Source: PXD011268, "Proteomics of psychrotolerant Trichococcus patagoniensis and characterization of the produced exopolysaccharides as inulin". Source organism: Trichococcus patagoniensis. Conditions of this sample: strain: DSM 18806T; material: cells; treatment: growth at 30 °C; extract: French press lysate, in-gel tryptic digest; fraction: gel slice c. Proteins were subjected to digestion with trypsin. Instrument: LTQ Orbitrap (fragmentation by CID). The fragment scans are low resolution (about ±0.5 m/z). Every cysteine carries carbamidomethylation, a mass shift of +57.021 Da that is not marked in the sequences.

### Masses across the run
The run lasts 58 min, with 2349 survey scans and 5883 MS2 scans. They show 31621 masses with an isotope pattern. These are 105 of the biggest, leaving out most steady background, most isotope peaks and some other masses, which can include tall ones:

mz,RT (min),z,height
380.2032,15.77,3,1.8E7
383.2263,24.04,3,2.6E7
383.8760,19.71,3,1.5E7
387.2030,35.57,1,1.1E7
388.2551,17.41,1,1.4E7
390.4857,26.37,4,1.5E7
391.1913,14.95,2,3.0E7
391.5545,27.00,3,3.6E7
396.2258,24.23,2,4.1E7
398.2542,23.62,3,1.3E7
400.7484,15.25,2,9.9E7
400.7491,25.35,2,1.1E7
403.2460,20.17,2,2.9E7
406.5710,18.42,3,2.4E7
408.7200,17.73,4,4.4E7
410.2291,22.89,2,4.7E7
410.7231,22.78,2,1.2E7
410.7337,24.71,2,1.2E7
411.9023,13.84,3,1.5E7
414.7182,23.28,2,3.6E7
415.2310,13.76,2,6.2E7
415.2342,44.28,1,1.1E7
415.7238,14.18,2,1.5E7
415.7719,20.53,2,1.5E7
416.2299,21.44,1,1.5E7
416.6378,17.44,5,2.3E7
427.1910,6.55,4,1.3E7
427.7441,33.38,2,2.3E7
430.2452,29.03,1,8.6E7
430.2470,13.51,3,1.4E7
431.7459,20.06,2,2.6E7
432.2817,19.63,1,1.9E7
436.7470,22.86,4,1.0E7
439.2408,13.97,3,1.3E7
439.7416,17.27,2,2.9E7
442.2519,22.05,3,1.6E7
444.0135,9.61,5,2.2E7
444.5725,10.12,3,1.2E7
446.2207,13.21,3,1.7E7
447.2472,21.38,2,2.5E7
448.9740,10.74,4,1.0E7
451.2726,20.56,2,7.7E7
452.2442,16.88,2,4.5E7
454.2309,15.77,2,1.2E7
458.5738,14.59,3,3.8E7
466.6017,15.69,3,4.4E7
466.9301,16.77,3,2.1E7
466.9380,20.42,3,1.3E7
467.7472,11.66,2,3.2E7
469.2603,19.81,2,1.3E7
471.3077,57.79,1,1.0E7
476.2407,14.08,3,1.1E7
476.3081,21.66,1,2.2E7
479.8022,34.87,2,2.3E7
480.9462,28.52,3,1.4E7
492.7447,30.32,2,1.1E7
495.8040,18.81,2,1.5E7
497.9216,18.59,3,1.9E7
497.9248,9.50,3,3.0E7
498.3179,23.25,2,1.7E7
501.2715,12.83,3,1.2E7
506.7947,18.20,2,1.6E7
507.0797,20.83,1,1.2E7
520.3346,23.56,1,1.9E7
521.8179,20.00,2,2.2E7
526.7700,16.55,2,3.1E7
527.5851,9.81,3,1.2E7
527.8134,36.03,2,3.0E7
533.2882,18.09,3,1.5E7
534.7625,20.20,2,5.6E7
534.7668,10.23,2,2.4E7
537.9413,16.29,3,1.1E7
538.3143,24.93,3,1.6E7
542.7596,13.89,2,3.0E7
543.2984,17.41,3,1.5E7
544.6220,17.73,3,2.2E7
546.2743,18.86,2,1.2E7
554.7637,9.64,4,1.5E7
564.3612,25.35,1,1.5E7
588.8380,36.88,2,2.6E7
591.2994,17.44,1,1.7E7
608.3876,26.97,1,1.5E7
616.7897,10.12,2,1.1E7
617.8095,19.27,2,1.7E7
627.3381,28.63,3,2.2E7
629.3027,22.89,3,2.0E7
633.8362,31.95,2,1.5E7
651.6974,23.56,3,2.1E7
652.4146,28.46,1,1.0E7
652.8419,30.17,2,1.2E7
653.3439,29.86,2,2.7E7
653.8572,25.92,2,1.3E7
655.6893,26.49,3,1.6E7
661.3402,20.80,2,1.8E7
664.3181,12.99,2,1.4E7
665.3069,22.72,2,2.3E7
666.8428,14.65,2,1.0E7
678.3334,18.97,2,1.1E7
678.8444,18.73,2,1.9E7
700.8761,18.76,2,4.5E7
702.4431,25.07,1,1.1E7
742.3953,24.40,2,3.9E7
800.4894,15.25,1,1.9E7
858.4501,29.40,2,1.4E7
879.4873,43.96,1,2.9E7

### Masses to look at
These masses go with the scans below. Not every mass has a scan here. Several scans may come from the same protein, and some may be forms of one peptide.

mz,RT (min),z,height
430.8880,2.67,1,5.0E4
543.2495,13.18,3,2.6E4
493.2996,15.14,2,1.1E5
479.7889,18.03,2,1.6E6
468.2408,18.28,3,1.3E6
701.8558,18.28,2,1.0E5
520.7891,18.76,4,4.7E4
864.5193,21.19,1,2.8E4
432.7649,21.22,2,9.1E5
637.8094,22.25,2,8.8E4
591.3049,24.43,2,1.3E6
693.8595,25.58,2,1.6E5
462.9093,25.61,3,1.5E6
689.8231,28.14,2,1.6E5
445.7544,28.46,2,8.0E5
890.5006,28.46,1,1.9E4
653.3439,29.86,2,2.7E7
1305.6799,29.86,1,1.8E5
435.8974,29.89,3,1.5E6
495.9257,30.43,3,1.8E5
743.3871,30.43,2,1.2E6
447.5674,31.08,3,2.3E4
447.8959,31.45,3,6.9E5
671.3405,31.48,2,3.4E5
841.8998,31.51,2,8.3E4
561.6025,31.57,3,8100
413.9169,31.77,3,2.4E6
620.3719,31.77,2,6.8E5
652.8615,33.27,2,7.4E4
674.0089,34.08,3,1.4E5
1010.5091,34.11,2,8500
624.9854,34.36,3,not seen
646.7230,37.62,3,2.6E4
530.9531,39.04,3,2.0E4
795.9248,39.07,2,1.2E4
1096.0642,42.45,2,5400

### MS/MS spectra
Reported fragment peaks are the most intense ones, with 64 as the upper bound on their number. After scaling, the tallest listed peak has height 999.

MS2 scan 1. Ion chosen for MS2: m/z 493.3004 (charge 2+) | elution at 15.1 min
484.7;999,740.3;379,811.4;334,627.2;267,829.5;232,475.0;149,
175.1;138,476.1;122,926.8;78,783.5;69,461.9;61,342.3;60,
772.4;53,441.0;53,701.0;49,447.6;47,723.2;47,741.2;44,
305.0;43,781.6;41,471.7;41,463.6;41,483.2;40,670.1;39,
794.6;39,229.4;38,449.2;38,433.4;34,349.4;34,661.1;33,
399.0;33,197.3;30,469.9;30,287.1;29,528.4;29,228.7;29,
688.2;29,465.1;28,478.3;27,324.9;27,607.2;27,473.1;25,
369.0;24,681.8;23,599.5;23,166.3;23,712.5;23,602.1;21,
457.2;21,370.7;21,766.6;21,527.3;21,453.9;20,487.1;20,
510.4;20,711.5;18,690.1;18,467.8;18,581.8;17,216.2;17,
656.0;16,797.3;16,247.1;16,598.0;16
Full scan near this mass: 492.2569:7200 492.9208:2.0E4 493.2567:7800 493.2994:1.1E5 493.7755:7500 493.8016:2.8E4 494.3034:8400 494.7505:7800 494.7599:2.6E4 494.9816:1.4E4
Fragment annotation:
| m/z | ion |
|---|---|
| 175.1 | y1 +R |
| 602.1 | y6 |
| 772.4 | y8 +AV |
| 829.5 | y9 +G |
| 627.2 | b7 |
| 740.3 | b8 +L |
| 811.4 | b9 +A |
| 741.2 | b8 iso1 |
Peptide matches: {"RGAVGSVLAR": "99%"}
Source protein: Collagenase-like PrtC family protease (C8U37_103152, A0A2T5IPL4)

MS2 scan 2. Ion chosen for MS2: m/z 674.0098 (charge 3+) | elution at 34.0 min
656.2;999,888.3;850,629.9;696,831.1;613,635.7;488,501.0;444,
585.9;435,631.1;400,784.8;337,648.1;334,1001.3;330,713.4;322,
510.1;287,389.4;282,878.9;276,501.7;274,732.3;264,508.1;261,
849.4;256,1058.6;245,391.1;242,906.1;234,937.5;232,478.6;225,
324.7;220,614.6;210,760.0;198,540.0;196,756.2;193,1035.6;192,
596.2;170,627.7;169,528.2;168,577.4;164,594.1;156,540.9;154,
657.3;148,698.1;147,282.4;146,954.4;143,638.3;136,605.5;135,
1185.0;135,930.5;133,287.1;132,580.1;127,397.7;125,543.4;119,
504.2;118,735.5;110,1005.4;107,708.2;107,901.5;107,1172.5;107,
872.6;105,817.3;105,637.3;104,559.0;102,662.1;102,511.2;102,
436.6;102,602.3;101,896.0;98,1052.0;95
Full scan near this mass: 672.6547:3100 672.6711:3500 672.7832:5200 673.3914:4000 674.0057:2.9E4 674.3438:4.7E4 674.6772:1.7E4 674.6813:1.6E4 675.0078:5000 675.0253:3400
Fragment annotation:
| m/z | ion |
|---|---|
| 648.1 | y6 |
| 849.4 | y9 +GGS |
| 906.1 | y10 +G |
| 510.1 | y11 2+ +I |
| 602.3 | y13 2+ +IA |
| 635.7 | y19 3+ |
| 391.1 | b3 +DFK |
| 817.3 | b7 |
| 930.5 | b8 +I |
| 1001.3 | b9 +A |
| 614.6 | b12 2+ +IGG |
| 735.5 | b15 2+ +GSP |
| 937.5 | b19 2+ |
| 501.0 | b9 2+ or y11-H2O 2+ |
Peptide matches: {"DFKPDTIIAIGGGSPM(ox)DAAK": "99%"}
Source protein: Aldehyde-alcohol dehydrogenase (C8U37_1337, A0A2T5I843)

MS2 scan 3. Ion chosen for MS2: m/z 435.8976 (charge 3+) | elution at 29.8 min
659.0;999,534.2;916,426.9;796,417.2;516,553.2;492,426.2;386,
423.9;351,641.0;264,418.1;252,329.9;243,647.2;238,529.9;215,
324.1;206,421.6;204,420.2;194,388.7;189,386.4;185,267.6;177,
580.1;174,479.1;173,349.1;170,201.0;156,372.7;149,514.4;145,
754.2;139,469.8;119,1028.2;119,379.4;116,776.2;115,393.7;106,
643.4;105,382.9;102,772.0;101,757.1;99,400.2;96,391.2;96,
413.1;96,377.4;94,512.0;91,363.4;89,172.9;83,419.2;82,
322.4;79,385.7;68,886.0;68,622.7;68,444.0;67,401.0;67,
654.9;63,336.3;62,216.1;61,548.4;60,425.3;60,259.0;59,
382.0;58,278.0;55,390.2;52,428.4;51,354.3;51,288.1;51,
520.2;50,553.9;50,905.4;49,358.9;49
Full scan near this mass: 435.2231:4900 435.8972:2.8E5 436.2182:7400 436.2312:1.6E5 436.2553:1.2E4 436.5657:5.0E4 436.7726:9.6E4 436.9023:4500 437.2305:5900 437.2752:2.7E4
Fragment annotation:
| m/z | ion |
|---|---|
| 278.0 | y2 +MK |
| 349.1 | y3 +A |
| 420.2 | y4 +A |
| 534.2 | y5 +N |
| 267.6 | y5 2+ |
| 647.2 | y6 +I |
| 324.1 | y6 2+ |
| 776.2 | y7 +E |
| 388.7 | y7 2+ |
| 905.4 | y8 +E |
| 553.2 | y10 2+ +TV |
| 201.0 | b2 +TV |
| 329.9 | b6 2+ |
| 479.1 | b9 2+ +INA |
| 580.1 | b11 2+ +AM |
Peptide matches: {"TVTVEEINAAMK": "99%"}
Source protein: Glyceraldehyde-3-phosphate dehydrogenase (C8U37_105161, A0A2T5IN64)

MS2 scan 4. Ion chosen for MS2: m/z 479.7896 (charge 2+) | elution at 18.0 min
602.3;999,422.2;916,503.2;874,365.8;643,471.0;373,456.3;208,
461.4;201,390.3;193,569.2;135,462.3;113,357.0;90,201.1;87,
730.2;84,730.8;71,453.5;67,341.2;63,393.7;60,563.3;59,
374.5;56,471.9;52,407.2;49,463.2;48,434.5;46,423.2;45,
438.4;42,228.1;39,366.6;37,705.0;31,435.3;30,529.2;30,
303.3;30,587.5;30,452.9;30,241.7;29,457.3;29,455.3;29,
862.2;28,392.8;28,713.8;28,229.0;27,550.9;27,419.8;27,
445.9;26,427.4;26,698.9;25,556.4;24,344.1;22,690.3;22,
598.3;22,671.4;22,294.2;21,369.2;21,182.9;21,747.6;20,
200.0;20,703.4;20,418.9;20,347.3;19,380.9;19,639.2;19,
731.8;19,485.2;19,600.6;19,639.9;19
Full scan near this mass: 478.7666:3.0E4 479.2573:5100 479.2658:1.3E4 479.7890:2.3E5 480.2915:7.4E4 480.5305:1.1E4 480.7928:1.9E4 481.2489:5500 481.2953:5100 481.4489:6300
Fragment annotation:
| m/z | ion |
|---|---|
| 303.3 | y2 +QR |
| 390.3 | y3 +S |
| 503.2 | y4 +L |
| 602.3 | y5 +V |
| 730.2 | y6 +K |
| 365.8 | y6 2+ |
| 422.2 | y7 2+ +I |
| 357.0 | b3 +DIK |
| 456.3 | b4 +V |
| 569.2 | b5 +L |
| 201.1 | a2 |
| 471.0 | p-H2O 2+ |
| 457.3 | b4 iso1 |
Peptide matches: {"DIKVLSQR": "99%"}
Source protein: Glyceraldehyde-3-phosphate dehydrogenase (C8U37_105161, A0A2T5IN64)

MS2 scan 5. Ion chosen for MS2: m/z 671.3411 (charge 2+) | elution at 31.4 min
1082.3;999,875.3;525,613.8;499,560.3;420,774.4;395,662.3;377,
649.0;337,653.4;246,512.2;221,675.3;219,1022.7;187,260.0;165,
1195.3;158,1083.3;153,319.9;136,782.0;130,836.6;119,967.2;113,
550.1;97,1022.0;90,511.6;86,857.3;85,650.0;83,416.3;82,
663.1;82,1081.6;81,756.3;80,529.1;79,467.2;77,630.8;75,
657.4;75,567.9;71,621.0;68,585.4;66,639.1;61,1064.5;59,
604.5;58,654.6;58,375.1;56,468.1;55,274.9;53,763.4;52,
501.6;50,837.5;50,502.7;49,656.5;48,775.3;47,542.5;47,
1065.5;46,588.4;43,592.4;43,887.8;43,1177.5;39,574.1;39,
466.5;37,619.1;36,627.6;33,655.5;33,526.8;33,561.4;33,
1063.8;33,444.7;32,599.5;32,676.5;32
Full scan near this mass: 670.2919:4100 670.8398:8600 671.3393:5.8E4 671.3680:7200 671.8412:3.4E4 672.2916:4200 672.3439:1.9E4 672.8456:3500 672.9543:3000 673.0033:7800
Fragment annotation:
| m/z | ion |
|---|---|
| 260.0 | y2 +IK |
| 375.1 | y3 +D |
| 560.3 | y5 +GK |
| 675.3 | y6 +N(deam) |
| 774.4 | y7 +V |
| 875.3 | y8 +T |
| 512.2 | y9 2+ +F |
| 613.8 | y11 2+ +GF |
| 319.9 | b3 +DGF |
| 467.2 | b4 +F |
| 567.9 | b5 +T |
| 782.0 | b7 +VN(deam) |
| 967.2 | b9 +GK |
| 1082.3 | b10 +D |
| 1195.3 | b11 +I |
| 756.3 | y7-H2O |
| 857.3 | y8-H2O |
| 550.1 | b5-H2O |
| 649.0 | b6-H2O |
| 1177.5 | b11-H2O |
| 662.3 | p-H2O 2+ |
| 561.4 | y5 iso1 |
| 650.0 | b6-H2O iso1 |
| 775.3 | y7 iso1 |
| 1083.3 | b10 iso1 |
Peptide matches: {"DGFFTVN(deam)GKDIK": "99%"}
Source protein: Glyceraldehyde-3-phosphate dehydrogenase (C8U37_105161, A0A2T5IN64)

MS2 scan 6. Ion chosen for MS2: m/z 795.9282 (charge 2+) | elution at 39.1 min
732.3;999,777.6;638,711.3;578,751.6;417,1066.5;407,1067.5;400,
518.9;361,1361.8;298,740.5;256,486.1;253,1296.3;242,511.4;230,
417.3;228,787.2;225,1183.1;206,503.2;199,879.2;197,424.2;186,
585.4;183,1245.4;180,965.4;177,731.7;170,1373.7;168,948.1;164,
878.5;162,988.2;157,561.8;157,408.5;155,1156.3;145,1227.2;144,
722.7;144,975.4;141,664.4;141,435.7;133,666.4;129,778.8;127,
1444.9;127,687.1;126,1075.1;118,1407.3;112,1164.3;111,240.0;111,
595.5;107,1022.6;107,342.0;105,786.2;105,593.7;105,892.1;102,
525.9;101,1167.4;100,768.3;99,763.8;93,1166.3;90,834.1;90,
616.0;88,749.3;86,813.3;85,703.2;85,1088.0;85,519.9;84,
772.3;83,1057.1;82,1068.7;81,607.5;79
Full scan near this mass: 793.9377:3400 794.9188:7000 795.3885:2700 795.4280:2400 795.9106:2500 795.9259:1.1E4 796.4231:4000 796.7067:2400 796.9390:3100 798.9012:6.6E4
Fragment annotation:
| m/z | ion |
|---|---|
| 417.3 | y4 |
| 732.3 | y7 +ESV |
| 975.4 | y10 +ATA |
| 503.2 | b4 |
| 1373.7 | b13 |
| 787.2 | p-H2O 2+ |
Peptide matches: {"M(ox)IELIATAESVAQAK": "99%"}
Source protein: Collagenase-like PrtC family protease (C8U37_103152, A0A2T5IPL4)

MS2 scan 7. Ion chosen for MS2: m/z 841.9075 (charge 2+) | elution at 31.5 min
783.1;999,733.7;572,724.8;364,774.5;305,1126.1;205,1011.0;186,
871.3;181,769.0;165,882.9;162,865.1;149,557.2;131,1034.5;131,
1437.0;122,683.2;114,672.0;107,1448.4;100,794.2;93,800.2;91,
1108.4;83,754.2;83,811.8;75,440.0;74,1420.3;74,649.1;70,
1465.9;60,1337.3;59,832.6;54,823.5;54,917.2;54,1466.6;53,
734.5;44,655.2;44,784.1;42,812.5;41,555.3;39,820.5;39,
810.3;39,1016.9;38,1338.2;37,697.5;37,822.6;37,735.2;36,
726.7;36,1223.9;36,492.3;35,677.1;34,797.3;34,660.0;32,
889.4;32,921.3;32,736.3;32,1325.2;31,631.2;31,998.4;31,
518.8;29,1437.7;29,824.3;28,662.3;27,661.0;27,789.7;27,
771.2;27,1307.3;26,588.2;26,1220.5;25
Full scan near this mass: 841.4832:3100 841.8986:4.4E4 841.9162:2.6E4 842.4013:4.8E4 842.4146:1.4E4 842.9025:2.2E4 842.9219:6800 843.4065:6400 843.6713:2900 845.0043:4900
Fragment annotation:
| m/z | ion |
|---|---|
| 557.2 | y5 |
| 672.0 | y6 +D |
| 800.2 | y7 +K |
| 871.3 | y8 +A |
| 1034.5 | y9 +Y |
| 649.1 | b6 |
| 882.9 | b8 +YA |
| 1011.0 | b9 +K |
| 1126.1 | b10 +D |
| 1337.3 | b12 +PN |
| 1466.6 | b13 +E |
| 733.7 | b13 2+ |
| 1307.3 | y12-H2O |
| 631.2 | b6-H2O |
| 794.2 | b7-H2O |
| 865.1 | b8-H2O |
| 1108.4 | b10-H2O |
| 1448.4 | b13-H2O |
| 724.8 | b13-H2O 2+ |
| 783.1 | b14 2+ or y7-NH3 |
| 1338.2 | b12 iso1 |
Peptide matches: {"ELDSGFYAKDPNEVV": "99%"}
Source protein: Collagenase-like PrtC family protease (C8U37_103152, A0A2T5IPL4)

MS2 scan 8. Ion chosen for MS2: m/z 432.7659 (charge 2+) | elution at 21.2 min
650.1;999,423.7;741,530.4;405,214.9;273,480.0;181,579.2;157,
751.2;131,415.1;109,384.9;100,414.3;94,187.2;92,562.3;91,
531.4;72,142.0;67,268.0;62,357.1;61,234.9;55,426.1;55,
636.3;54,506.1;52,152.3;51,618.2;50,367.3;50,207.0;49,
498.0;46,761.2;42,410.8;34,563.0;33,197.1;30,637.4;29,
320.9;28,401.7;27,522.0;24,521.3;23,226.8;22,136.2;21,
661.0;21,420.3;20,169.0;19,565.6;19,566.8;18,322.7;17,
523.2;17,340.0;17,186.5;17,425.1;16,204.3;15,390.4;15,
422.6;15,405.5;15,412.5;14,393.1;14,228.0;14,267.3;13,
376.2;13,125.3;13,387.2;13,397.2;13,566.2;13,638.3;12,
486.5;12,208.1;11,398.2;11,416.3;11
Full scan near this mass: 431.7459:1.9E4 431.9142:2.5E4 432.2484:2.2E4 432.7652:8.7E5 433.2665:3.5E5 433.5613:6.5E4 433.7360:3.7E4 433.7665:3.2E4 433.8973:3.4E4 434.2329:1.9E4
Fragment annotation:
| m/z | ion |
|---|---|
| 480.0 | y4 |
| 579.2 | y5 +V |
| 650.1 | y6 +A |
| 751.2 | y7 +T |
| 214.9 | b2 +LT |
| 498.0 | b5 +AVI |
| 268.0 | b3-H2O |
| 357.1 | a4 |
| 423.7 | p-H2O 2+ |
Peptide matches: {"LTAVIYGK": "99%"}
Source protein: Large ribosomal subunit protein bL25 (rplY, A0A2T5IE17)

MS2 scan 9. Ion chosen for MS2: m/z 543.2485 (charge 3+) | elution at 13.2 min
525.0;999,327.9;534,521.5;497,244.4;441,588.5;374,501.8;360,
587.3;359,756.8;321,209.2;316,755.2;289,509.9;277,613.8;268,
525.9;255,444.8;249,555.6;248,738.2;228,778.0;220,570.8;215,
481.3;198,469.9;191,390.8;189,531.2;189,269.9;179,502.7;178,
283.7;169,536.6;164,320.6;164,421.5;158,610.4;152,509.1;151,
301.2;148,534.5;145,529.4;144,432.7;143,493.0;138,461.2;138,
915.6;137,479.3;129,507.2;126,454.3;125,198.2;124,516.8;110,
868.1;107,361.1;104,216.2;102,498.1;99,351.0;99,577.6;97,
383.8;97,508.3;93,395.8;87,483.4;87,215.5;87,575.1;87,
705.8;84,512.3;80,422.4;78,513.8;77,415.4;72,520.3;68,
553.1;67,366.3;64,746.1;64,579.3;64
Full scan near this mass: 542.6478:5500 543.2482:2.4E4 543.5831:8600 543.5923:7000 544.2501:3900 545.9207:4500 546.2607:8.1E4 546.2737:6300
Fragment annotation: no assignments
Peptide matches: unassigned

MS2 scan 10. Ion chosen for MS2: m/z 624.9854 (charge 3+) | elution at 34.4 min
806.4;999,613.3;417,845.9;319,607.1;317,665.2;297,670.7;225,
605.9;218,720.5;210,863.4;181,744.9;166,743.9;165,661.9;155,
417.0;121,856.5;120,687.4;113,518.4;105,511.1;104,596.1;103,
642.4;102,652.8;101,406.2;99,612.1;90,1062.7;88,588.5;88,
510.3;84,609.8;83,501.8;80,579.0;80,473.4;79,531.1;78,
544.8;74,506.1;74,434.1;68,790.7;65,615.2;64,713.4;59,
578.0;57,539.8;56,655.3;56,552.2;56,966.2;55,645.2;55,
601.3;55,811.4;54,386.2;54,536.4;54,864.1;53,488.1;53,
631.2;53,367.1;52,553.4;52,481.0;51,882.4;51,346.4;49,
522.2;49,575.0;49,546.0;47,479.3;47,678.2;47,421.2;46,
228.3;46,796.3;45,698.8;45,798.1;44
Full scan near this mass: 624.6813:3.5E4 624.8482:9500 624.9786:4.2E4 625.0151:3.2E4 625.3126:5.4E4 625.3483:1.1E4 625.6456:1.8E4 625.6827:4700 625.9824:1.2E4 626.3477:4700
Fragment annotation:
| m/z | ion |
|---|---|
| 518.4 | y5 |
| 665.2 | y6 +F |
| 670.7 | y12 2+ |
| 720.5 | y13 2+ +V |
| 806.4 | y15 2+ +GD |
| 863.4 | y16 2+ +N |
| 434.1 | b4 |
| 531.1 | b10 2+ |
| 678.2 | b12 2+ +FF |
| 417.0 | y4 or b4-NH3 |
| 596.1 | b11-NH3 2+ or b11-H2O 2+ |
| 661.9 | y12-H2O 2+ or b6 |
Peptide matches: {"FNGDVEVKDGFFTVNGK": "90%"}
Source protein: Glyceraldehyde-3-phosphate dehydrogenase (C8U37_105161, A0A2T5IN64)

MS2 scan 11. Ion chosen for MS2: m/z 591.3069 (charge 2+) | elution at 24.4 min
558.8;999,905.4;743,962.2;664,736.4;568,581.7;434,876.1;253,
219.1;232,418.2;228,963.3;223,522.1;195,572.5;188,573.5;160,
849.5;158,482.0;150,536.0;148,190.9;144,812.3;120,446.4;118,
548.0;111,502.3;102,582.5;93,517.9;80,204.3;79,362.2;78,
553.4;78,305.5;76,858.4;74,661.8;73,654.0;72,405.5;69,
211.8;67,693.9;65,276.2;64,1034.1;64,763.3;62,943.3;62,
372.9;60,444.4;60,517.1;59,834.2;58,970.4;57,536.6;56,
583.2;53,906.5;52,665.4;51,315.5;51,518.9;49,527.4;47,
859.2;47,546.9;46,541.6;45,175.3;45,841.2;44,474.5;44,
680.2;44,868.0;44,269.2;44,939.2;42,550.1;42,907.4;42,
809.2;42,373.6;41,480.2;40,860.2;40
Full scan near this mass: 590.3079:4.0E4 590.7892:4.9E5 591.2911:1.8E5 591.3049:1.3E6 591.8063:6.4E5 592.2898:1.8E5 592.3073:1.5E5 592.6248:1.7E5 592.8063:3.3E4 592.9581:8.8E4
Fragment annotation:
| m/z | ion |
|---|---|
| 175.3 | y1 +R |
| 502.3 | y4 +EVV |
| 736.4 | y6 +M(ox)S |
| 849.5 | y7 +I |
| 517.9 | y9 2+ +AN |
| 219.1 | b2 +FA |
| 446.4 | b4 +NI |
| 680.2 | b6 +M(ox)S |
| 190.9 | a2 |
| 418.2 | a4 |
Peptide matches: {"FANIM(ox)SEVVR": "99%"}
Source protein: Phosphoribosylformylglycinamidine synthase subunit PurQ (purQ, A0A2T5IIG9)

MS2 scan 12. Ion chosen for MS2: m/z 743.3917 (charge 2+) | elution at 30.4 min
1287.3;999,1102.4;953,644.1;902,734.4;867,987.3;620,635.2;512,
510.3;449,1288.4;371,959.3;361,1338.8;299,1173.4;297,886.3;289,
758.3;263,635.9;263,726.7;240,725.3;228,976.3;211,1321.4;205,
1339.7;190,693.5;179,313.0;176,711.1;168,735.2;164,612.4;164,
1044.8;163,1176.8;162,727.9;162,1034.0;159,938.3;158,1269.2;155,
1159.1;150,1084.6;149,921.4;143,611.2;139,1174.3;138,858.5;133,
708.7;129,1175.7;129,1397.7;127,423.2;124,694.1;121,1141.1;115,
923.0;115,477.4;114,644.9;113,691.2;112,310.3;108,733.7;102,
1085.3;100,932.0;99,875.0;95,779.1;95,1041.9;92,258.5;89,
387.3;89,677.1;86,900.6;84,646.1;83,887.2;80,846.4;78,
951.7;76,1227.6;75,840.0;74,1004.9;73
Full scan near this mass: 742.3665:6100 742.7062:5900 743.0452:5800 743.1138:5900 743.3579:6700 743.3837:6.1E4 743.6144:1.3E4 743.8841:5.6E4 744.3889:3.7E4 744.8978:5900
Fragment annotation:
| m/z | ion |
|---|---|
| 423.2 | y3 +LYK |
| 510.3 | y4 +S |
| 611.2 | y5 +T |
| 758.3 | y6 +F |
| 886.3 | y7 +Q |
| 987.3 | y8 +T |
| 1102.4 | y9 +D |
| 1173.4 | y10 +A |
| 1287.3 | y11 +N |
| 644.1 | y11 2+ |
| 313.0 | b3 +VVN |
| 976.3 | b9 |
| 635.2 | y11-H2O 2+ |
| 711.1 | b7-NH3 |
| 959.3 | b9-NH3 |
| 1321.4 | b12-H2O |
| 734.4 | p-H2O 2+ |
| 887.2 | y7 iso1 |
| 1174.3 | y10 iso1 |
| 1288.4 | y11 iso1 |
Peptide matches: {"VVNADTQFTSLYK": "90%"}
Source protein: Phosphoribosylformylglycinamidine synthase subunit PurQ (purQ, A0A2T5IIG9)

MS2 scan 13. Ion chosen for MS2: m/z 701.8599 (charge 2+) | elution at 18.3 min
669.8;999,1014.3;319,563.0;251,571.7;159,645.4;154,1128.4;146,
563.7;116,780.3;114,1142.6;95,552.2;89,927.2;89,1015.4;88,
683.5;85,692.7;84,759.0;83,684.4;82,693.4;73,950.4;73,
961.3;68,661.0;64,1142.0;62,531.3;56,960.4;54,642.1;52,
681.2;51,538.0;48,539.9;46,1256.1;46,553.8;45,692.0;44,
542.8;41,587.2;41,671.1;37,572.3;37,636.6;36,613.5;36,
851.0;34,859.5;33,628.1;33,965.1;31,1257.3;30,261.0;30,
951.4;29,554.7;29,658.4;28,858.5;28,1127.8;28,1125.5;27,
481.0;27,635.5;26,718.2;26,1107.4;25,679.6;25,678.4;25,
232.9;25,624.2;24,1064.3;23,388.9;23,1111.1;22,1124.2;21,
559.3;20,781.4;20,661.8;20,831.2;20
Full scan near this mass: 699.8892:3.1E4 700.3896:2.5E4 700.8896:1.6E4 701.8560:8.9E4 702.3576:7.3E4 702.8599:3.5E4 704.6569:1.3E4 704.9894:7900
Fragment annotation:
| m/z | ion |
|---|---|
| 552.2 | y4 |
| 681.2 | y5 +E |
| 780.3 | y6 +V |
| 927.2 | y7 +M(ox) |
| 1014.3 | y8 +S |
| 1142.6 | y9 +Q |
| 571.7 | y9 2+ |
| 645.4 | y10 2+ +F |
| 261.0 | b2 +LF |
| 1128.4 | b9 |
| 1125.5 | y9-NH3 |
| 232.9 | a2 |
| 692.7 | p-H2O 2+ |
| 781.4 | y6 iso1 |
| 1015.4 | y8 iso1 |
Peptide matches: {"LFQSM(ox)VENYKK": "99%"}
Source protein: Phosphoribosylformylglycinamidine synthase subunit PurQ (purQ, A0A2T5IIG9)

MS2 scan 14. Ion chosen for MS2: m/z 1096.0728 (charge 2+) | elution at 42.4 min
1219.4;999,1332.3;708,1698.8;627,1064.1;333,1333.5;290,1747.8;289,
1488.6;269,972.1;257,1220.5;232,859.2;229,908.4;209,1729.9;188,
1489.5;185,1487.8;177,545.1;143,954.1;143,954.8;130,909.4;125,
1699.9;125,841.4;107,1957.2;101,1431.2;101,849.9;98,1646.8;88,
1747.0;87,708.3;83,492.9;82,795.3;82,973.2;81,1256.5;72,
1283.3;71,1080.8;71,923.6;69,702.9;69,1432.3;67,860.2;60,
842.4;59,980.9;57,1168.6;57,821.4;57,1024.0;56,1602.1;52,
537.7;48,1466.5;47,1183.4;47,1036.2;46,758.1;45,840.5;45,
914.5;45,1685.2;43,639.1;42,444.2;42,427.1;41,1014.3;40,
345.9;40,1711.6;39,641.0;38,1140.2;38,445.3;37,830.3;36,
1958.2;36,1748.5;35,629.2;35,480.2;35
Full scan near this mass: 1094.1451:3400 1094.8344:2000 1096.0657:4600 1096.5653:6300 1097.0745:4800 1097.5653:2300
Fragment annotation:
| m/z | ion |
|---|---|
| 444.2 | y4 |
| 545.1 | y5 +T |
| 708.3 | y6 +Y |
| 821.4 | y7 +I |
| 908.4 | y8 +S |
| 1219.4 | y11 +PVD |
| 1332.3 | y12 +L |
| 1488.6 | y14 +GV |
| 1698.8 | y16 +PI |
| 849.9 | y16 2+ |
| 923.6 | y17 2+ +M(ox) |
| 980.9 | y18 2+ +D |
| 345.9 | b3 +TED |
| 492.9 | b4 +M(ox) |
| 859.2 | b8 |
| 1168.6 | b11 +LPV |
| 1283.3 | b12 +D |
| 1646.8 | b15 +SIY |
| 1747.8 | b16 +T |
| 427.1 | y4-NH3 |
| 914.5 | y17-H2O 2+ |
| 954.1 | b9-H2O |
| 1466.5 | b14-NH3 |
| 1729.9 | b16-H2O |
| 972.1 | b9 or y18-H2O 2+ |
| 860.2 | b8 iso1 |
| 909.4 | y8 iso1 |
| 1220.5 | y11 iso1 |
| 1333.5 | y12 iso1 |
| 1489.5 | y14 iso1 |
| 1699.9 | y16 iso1 |
Peptide matches: {"TEDM(ox)PIGVLPVDSIYTPISK": "99%"}
Source protein: DNA-directed RNA polymerase subunit alpha (rpoA, A0A2T5IP77)

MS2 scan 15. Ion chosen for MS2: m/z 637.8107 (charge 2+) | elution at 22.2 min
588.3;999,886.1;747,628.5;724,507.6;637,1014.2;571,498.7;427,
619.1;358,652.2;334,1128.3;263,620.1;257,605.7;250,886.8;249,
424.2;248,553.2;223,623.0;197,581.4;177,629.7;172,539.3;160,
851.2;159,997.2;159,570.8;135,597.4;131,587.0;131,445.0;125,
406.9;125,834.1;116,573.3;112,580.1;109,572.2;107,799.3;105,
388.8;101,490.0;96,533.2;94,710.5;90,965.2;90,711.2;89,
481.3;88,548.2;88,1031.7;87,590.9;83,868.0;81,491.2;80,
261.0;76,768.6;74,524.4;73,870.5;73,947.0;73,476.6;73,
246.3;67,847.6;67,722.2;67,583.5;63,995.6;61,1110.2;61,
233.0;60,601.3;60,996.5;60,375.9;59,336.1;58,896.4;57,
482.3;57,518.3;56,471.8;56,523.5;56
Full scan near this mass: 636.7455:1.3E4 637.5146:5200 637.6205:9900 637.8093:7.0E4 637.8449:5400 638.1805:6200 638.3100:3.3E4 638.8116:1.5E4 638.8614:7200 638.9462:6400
Relative to scan 13, the neutral mass is about 128.10 Da lighter. Recurring here: scan 13's b2 and b9. Shifted by that mass: that scan's y4 to 424.2 (y3 here), y5 to 553.2 (y4 here), y6 to 652.2 (y5 here), y7 to 799.3 (y6 here), y8 to 886.1 (y7 here).
Fragment annotation:
| m/z | ion |
|---|---|
| 424.2 | y3 +NYK |
| 553.2 | y4 +E |
| 652.2 | y5 +V |
| 799.3 | y6 +M(ox) |
| 886.1 | y7 +S |
| 1014.2 | y8 +Q |
| 507.6 | y8 2+ |
| 581.4 | y9 2+ +F |
| 261.0 | b2 +LF |
| 388.8 | b3 +Q |
| 623.0 | b5 +SM(ox) |
| 722.2 | b6 +V |
| 851.2 | b7 +E |
| 965.2 | b8 +N |
| 1128.3 | b9 +Y |
| 406.9 | y3-NH3 |
| 997.2 | y8-NH3 |
| 498.7 | y8-H2O 2+ |
| 834.1 | b7-NH3 |
| 1110.2 | b9-H2O |
| 233.0 | a2 |
| 628.5 | p-H2O 2+ |
Peptide matches: {"LFQSM(ox)VENYK": "99%"}
Source protein: Phosphoribosylformylglycinamidine synthase subunit PurQ (purQ, A0A2T5IIG9)

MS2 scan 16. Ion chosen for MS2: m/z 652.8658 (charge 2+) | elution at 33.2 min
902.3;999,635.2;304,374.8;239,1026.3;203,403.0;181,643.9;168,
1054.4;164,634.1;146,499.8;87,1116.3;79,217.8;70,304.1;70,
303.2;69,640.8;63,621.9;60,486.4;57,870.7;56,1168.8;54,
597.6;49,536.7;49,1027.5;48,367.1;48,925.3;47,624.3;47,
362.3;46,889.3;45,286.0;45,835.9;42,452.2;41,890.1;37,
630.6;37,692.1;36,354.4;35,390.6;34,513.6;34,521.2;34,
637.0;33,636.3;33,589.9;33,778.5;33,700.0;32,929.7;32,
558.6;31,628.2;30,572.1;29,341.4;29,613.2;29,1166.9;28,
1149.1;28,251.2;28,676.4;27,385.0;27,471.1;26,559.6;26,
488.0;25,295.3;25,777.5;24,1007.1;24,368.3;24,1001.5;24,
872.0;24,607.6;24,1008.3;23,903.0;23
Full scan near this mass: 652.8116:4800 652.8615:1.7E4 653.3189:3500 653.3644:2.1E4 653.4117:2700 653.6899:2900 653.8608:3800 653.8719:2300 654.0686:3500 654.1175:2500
Fragment annotation:
| m/z | ion |
|---|---|
| 217.8 | y2 +AK |
| 692.1 | y6 |
| 902.3 | y8 +PI |
| 1001.5 | y9 +V |
| 1116.3 | y10 +D |
| 304.1 | b3 +TSD |
| 403.0 | b4 +V |
| 499.8 | b5 +P |
| 613.2 | b6 +I |
| 286.0 | b3-H2O |
| 385.0 | b4-H2O |
| 374.8 | a4 |
| 643.9 | p-H2O 2+ |
Peptide matches: {"TSDVPIIM(ox)LTAK": "98%"}
Source protein: Transcriptional regulatory protein WalR (C8U37_11756, A0A2T5IF72)

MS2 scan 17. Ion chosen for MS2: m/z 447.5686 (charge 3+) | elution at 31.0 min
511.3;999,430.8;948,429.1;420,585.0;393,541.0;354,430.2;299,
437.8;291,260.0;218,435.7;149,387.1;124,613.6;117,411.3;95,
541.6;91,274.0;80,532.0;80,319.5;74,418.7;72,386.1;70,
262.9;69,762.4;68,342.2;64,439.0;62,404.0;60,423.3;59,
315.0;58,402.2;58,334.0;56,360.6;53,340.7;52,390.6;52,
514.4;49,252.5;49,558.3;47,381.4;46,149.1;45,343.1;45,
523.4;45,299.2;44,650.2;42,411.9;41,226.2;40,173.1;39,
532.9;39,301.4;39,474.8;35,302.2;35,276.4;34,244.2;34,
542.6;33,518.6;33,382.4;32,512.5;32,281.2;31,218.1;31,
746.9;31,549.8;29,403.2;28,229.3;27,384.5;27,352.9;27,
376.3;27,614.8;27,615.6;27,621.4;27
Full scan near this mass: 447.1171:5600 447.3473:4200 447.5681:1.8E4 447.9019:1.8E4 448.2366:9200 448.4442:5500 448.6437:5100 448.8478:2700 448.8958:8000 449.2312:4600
Fragment annotation:
| m/z | ion |
|---|---|
| 260.0 | y2 +IK |
| 387.1 | y7 2+ |
| 437.8 | y8 2+ +T |
| 511.3 | y9 2+ +F |
| 585.0 | y10 2+ +F |
| 613.6 | y11 2+ +G |
| 173.1 | b2 +DG |
| 541.0 | b10 2+ |
Peptide matches: {"DGFFTVNGKDIK": "99%"}
Source protein: Glyceraldehyde-3-phosphate dehydrogenase (C8U37_105161, A0A2T5IN64)

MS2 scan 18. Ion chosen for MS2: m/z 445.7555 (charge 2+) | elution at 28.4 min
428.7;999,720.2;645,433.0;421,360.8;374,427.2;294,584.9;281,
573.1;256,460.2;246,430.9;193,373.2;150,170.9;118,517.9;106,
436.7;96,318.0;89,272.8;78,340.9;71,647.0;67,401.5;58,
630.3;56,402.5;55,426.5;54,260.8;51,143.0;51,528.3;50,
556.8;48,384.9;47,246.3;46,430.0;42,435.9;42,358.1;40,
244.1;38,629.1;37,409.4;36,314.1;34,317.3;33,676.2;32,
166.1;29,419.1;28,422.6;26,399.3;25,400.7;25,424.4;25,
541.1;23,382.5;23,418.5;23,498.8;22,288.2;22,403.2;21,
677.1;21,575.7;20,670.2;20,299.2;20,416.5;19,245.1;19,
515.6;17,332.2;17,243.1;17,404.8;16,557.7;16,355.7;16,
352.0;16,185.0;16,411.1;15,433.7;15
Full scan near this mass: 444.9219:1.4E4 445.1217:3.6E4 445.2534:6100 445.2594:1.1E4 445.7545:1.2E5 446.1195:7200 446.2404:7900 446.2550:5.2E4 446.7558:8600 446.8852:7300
Fragment annotation:
| m/z | ion |
|---|---|
| 244.1 | y2 +PK |
| 373.2 | y3 +E |
| 460.2 | y4 +S |
| 573.1 | y5 +I |
| 720.2 | y6 +F |
| 360.8 | y6 2+ |
| 170.9 | b2 +GL |
| 318.0 | b3 +F |
| 430.9 | b4 +I |
| 517.9 | b5 +S |
| 629.1 | b6-H2O |
| 143.0 | a2 |
| 436.7 | p-H2O 2+ |
Peptide matches: {"GLFISEPK": "98%"}
Source protein: Collagenase-like PrtC family protease (C8U37_103152, A0A2T5IPL4)

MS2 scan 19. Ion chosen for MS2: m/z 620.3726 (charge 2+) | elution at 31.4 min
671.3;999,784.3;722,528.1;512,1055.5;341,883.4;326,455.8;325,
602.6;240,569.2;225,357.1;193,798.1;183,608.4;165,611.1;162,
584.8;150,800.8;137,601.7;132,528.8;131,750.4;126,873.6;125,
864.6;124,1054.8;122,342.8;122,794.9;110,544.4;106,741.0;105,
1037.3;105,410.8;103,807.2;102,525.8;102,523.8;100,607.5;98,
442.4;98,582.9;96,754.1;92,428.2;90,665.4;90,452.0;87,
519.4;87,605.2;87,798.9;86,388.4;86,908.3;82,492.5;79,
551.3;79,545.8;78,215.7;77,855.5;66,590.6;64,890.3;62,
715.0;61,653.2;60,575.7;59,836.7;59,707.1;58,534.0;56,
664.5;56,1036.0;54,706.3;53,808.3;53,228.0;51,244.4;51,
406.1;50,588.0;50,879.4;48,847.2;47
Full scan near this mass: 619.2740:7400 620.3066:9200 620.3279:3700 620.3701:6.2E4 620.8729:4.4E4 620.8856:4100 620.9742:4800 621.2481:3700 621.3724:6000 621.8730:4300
Fragment annotation:
| m/z | ion |
|---|---|
| 671.3 | y6 |
| 784.3 | y7 +L |
| 883.4 | y8 +V |
| 442.4 | y8 2+ |
| 1055.5 | y10 +GD |
| 528.1 | y10 2+ |
| 584.8 | y11 2+ +I |
| 357.1 | b4 |
| 569.2 | b6 +VL |
| 908.3 | b9 +PEL |
| 653.2 | y6-H2O |
| 551.3 | b6-H2O |
| 890.3 | b9-H2O |
| 428.2 | y4-NH3 or a5 |
| 611.1 | p-H2O 2+ |
Peptide matches: {"AIGDVLPELKGK": "99%"}
Source protein: Glyceraldehyde-3-phosphate dehydrogenase (C8U37_105161, A0A2T5IN64)

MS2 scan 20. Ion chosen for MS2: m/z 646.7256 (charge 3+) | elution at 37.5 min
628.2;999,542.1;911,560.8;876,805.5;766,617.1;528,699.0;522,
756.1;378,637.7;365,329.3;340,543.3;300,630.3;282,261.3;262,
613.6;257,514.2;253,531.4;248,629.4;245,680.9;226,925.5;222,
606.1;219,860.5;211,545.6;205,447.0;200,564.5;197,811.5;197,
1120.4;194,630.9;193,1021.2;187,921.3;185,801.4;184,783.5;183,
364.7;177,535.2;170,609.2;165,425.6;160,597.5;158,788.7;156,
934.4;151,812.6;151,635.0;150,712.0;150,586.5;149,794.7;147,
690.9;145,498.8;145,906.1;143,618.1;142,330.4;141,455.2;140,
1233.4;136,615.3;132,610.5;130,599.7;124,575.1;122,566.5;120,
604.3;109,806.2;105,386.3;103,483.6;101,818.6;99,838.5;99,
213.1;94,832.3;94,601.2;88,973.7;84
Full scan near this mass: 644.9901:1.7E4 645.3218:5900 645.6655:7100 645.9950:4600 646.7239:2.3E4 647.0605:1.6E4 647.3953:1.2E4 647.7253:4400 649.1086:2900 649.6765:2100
Fragment annotation:
| m/z | ion |
|---|---|
| 329.3 | y3 +PGR |
| 542.1 | y5 +NV |
| 564.5 | y10 2+ |
| 213.1 | b2 +VI |
| 811.5 | b8 |
| 1120.4 | b11 +PIV |
| 560.8 | b11 2+ |
| 617.1 | b12 2+ +L |
| 699.0 | b13 2+ +Y |
| 756.1 | b14 2+ +N |
| 805.5 | b15 2+ +V |
| 801.4 | y7-NH3 |
| 783.5 | a8 |
| 543.3 | y5 iso1 |
Peptide matches: {"VIANSVKVPIVLYNVPGR": "99%"}
Source protein: 4-hydroxy-tetrahydrodipicolinate synthase (dapA, A0A2T5IHH5)

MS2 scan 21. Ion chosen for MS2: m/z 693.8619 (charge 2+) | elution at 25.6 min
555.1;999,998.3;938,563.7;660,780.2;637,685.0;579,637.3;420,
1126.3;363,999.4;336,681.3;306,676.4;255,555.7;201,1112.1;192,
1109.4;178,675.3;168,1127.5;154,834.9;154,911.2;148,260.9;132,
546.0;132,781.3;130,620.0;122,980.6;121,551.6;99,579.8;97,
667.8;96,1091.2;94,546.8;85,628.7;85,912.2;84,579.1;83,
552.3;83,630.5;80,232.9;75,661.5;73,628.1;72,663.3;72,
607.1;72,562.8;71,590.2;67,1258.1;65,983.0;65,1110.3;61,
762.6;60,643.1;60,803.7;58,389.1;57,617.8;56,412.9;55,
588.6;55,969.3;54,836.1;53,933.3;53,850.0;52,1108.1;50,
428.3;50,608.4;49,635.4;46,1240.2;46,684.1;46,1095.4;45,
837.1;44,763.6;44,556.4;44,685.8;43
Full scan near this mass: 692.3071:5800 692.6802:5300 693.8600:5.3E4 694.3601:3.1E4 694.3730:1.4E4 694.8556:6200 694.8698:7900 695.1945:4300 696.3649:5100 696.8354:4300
Compared with scan 13, the neutral mass is about 16.00 Da lighter. Recurring here: that scan's b2, y4, y5 and y6. Shifted by that mass, divided by the ion's charge: that scan's b9 to 1112.1, y7 to 911.2, y8 to 998.3, y9 to 1126.3, y9 2+ to 563.7.
Fragment annotation:
| m/z | ion |
|---|---|
| 552.3 | y4 |
| 681.3 | y5 +E |
| 780.2 | y6 +V |
| 911.2 | y7 +M |
| 998.3 | y8 +S |
| 1126.3 | y9 +Q |
| 563.7 | y9 2+ |
| 637.3 | y10 2+ +F |
| 260.9 | b2 +LF |
| 389.1 | b3 +Q |
| 607.1 | b5 +SM |
| 834.9 | b7 +VE |
| 1112.1 | b9 +NY |
| 1240.2 | b10 +K |
| 1109.4 | y9-NH3 |
| 590.2 | b5-NH3 |
| 1095.4 | b9-NH3 |
| 232.9 | a2 |
| 579.1 | a5 |
| 685.0 | p-H2O 2+ |
| 781.3 | y6 iso1 |
| 836.1 | b7 iso1 |
| 912.2 | y7 iso1 |
| 999.4 | y8 iso1 |
| 1110.3 | y9-NH3 iso1 |
| 1127.5 | y9 iso1 |
Peptide matches: {"LFQSMVENYKK": "99%"}
Source protein: Phosphoribosylformylglycinamidine synthase subunit PurQ (purQ, A0A2T5IIG9)

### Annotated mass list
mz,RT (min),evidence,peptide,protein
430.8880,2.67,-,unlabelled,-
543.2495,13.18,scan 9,unlabelled,-
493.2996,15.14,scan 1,RGAVGSVLAR,Collagenase-like PrtC family protease (A0A2T5IPL4)
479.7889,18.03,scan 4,DIKVLSQR,Glyceraldehyde-3-phosphate dehydrogenase (A0A2T5IN64)
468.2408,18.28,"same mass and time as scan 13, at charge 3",LFQSM(ox)VENYKK,purQ
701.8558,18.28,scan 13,LFQSM(ox)VENYKK,purQ
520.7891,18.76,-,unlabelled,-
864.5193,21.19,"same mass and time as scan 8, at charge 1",LTAVIYGK,rplY
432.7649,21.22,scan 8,LTAVIYGK,rplY
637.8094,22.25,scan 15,LFQSM(ox)VENYK,purQ
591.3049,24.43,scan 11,FANIM(ox)SEVVR,purQ
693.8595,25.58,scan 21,LFQSMVENYKK,purQ
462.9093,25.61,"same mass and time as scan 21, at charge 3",LFQSMVENYKK,purQ
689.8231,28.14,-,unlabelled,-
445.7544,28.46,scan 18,GLFISEPK,Collagenase-like PrtC family protease (A0A2T5IPL4)
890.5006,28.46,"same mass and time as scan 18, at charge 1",GLFISEPK,Collagenase-like PrtC family protease (A0A2T5IPL4)
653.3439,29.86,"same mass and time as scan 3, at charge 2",TVTVEEINAAMK,Glyceraldehyde-3-phosphate dehydrogenase (A0A2T5IN64)
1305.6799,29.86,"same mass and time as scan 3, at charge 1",TVTVEEINAAMK,Glyceraldehyde-3-phosphate dehydrogenase (A0A2T5IN64)
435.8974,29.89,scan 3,TVTVEEINAAMK,Glyceraldehyde-3-phosphate dehydrogenase (A0A2T5IN64)
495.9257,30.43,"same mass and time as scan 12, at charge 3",VVNADTQFTSLYK,purQ
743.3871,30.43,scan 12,VVNADTQFTSLYK,purQ
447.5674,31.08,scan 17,DGFFTVNGKDIK,Glyceraldehyde-3-phosphate dehydrogenase (A0A2T5IN64)
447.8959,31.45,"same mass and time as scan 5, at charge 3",DGFFTVN(deam)GKDIK,Glyceraldehyde-3-phosphate dehydrogenase (A0A2T5IN64)
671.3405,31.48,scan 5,DGFFTVN(deam)GKDIK,Glyceraldehyde-3-phosphate dehydrogenase (A0A2T5IN64)
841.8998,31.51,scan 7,ELDSGFYAKDPNEVV,Collagenase-like PrtC family protease (A0A2T5IPL4)
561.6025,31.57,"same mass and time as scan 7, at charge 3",ELDSGFYAKDPNEVV,Collagenase-like PrtC family protease (A0A2T5IPL4)
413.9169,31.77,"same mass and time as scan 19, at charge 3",AIGDVLPELKGK,Glyceraldehyde-3-phosphate dehydrogenase (A0A2T5IN64)
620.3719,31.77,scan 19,AIGDVLPELKGK,Glyceraldehyde-3-phosphate dehydrogenase (A0A2T5IN64)
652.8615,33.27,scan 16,TSDVPIIM(ox)LTAK,Transcriptional regulatory protein WalR (A0A2T5IF72)
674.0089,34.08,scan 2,DFKPDTIIAIGGGSPM(ox)DAAK,Aldehyde-alcohol dehydrogenase (A0A2T5I843)
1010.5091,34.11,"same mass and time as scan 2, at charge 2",DFKPDTIIAIGGGSPM(ox)DAAK,Aldehyde-alcohol dehydrogenase (A0A2T5I843)
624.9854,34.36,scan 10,FNGDVEVKDGFFTVNGK,Glyceraldehyde-3-phosphate dehydrogenase (A0A2T5IN64)
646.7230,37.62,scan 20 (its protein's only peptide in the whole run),VIANSVKVPIVLYNVPGR,dapA (rests on one peptide)
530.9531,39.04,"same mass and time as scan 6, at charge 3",M(ox)IELIATAESVAQAK,Collagenase-like PrtC family protease (A0A2T5IPL4)
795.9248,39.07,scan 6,M(ox)IELIATAESVAQAK,Collagenase-like PrtC family protease (A0A2T5IPL4)
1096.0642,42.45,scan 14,TEDM(ox)PIGVLPVDSIYTPISK,rpoA

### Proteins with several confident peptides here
- Scans 1, 6, 7 and 18: 4 peptides of Collagenase-like PrtC family protease (C8U37_103152, A0A2T5IPL4). These scans cover residues 1-15, 130-139, 193-200 and 292-306 of its 306 residues.
- Scans 3, 4, 5, 10, 17 and 19: 5 peptides of Glyceraldehyde-3-phosphate dehydrogenase (C8U37_105161, A0A2T5IN64). These scans cover residues 54-78, 216-227 and 252-263 of its 333 residues.
- Scans 11, 12, 13, 15 and 21: 4 peptides of Phosphoribosylformylglycinamidine synthase subunit PurQ (purQ, A0A2T5IIG9). These scans cover residues 65-74, 119-131 and 212-222 of its 226 residues.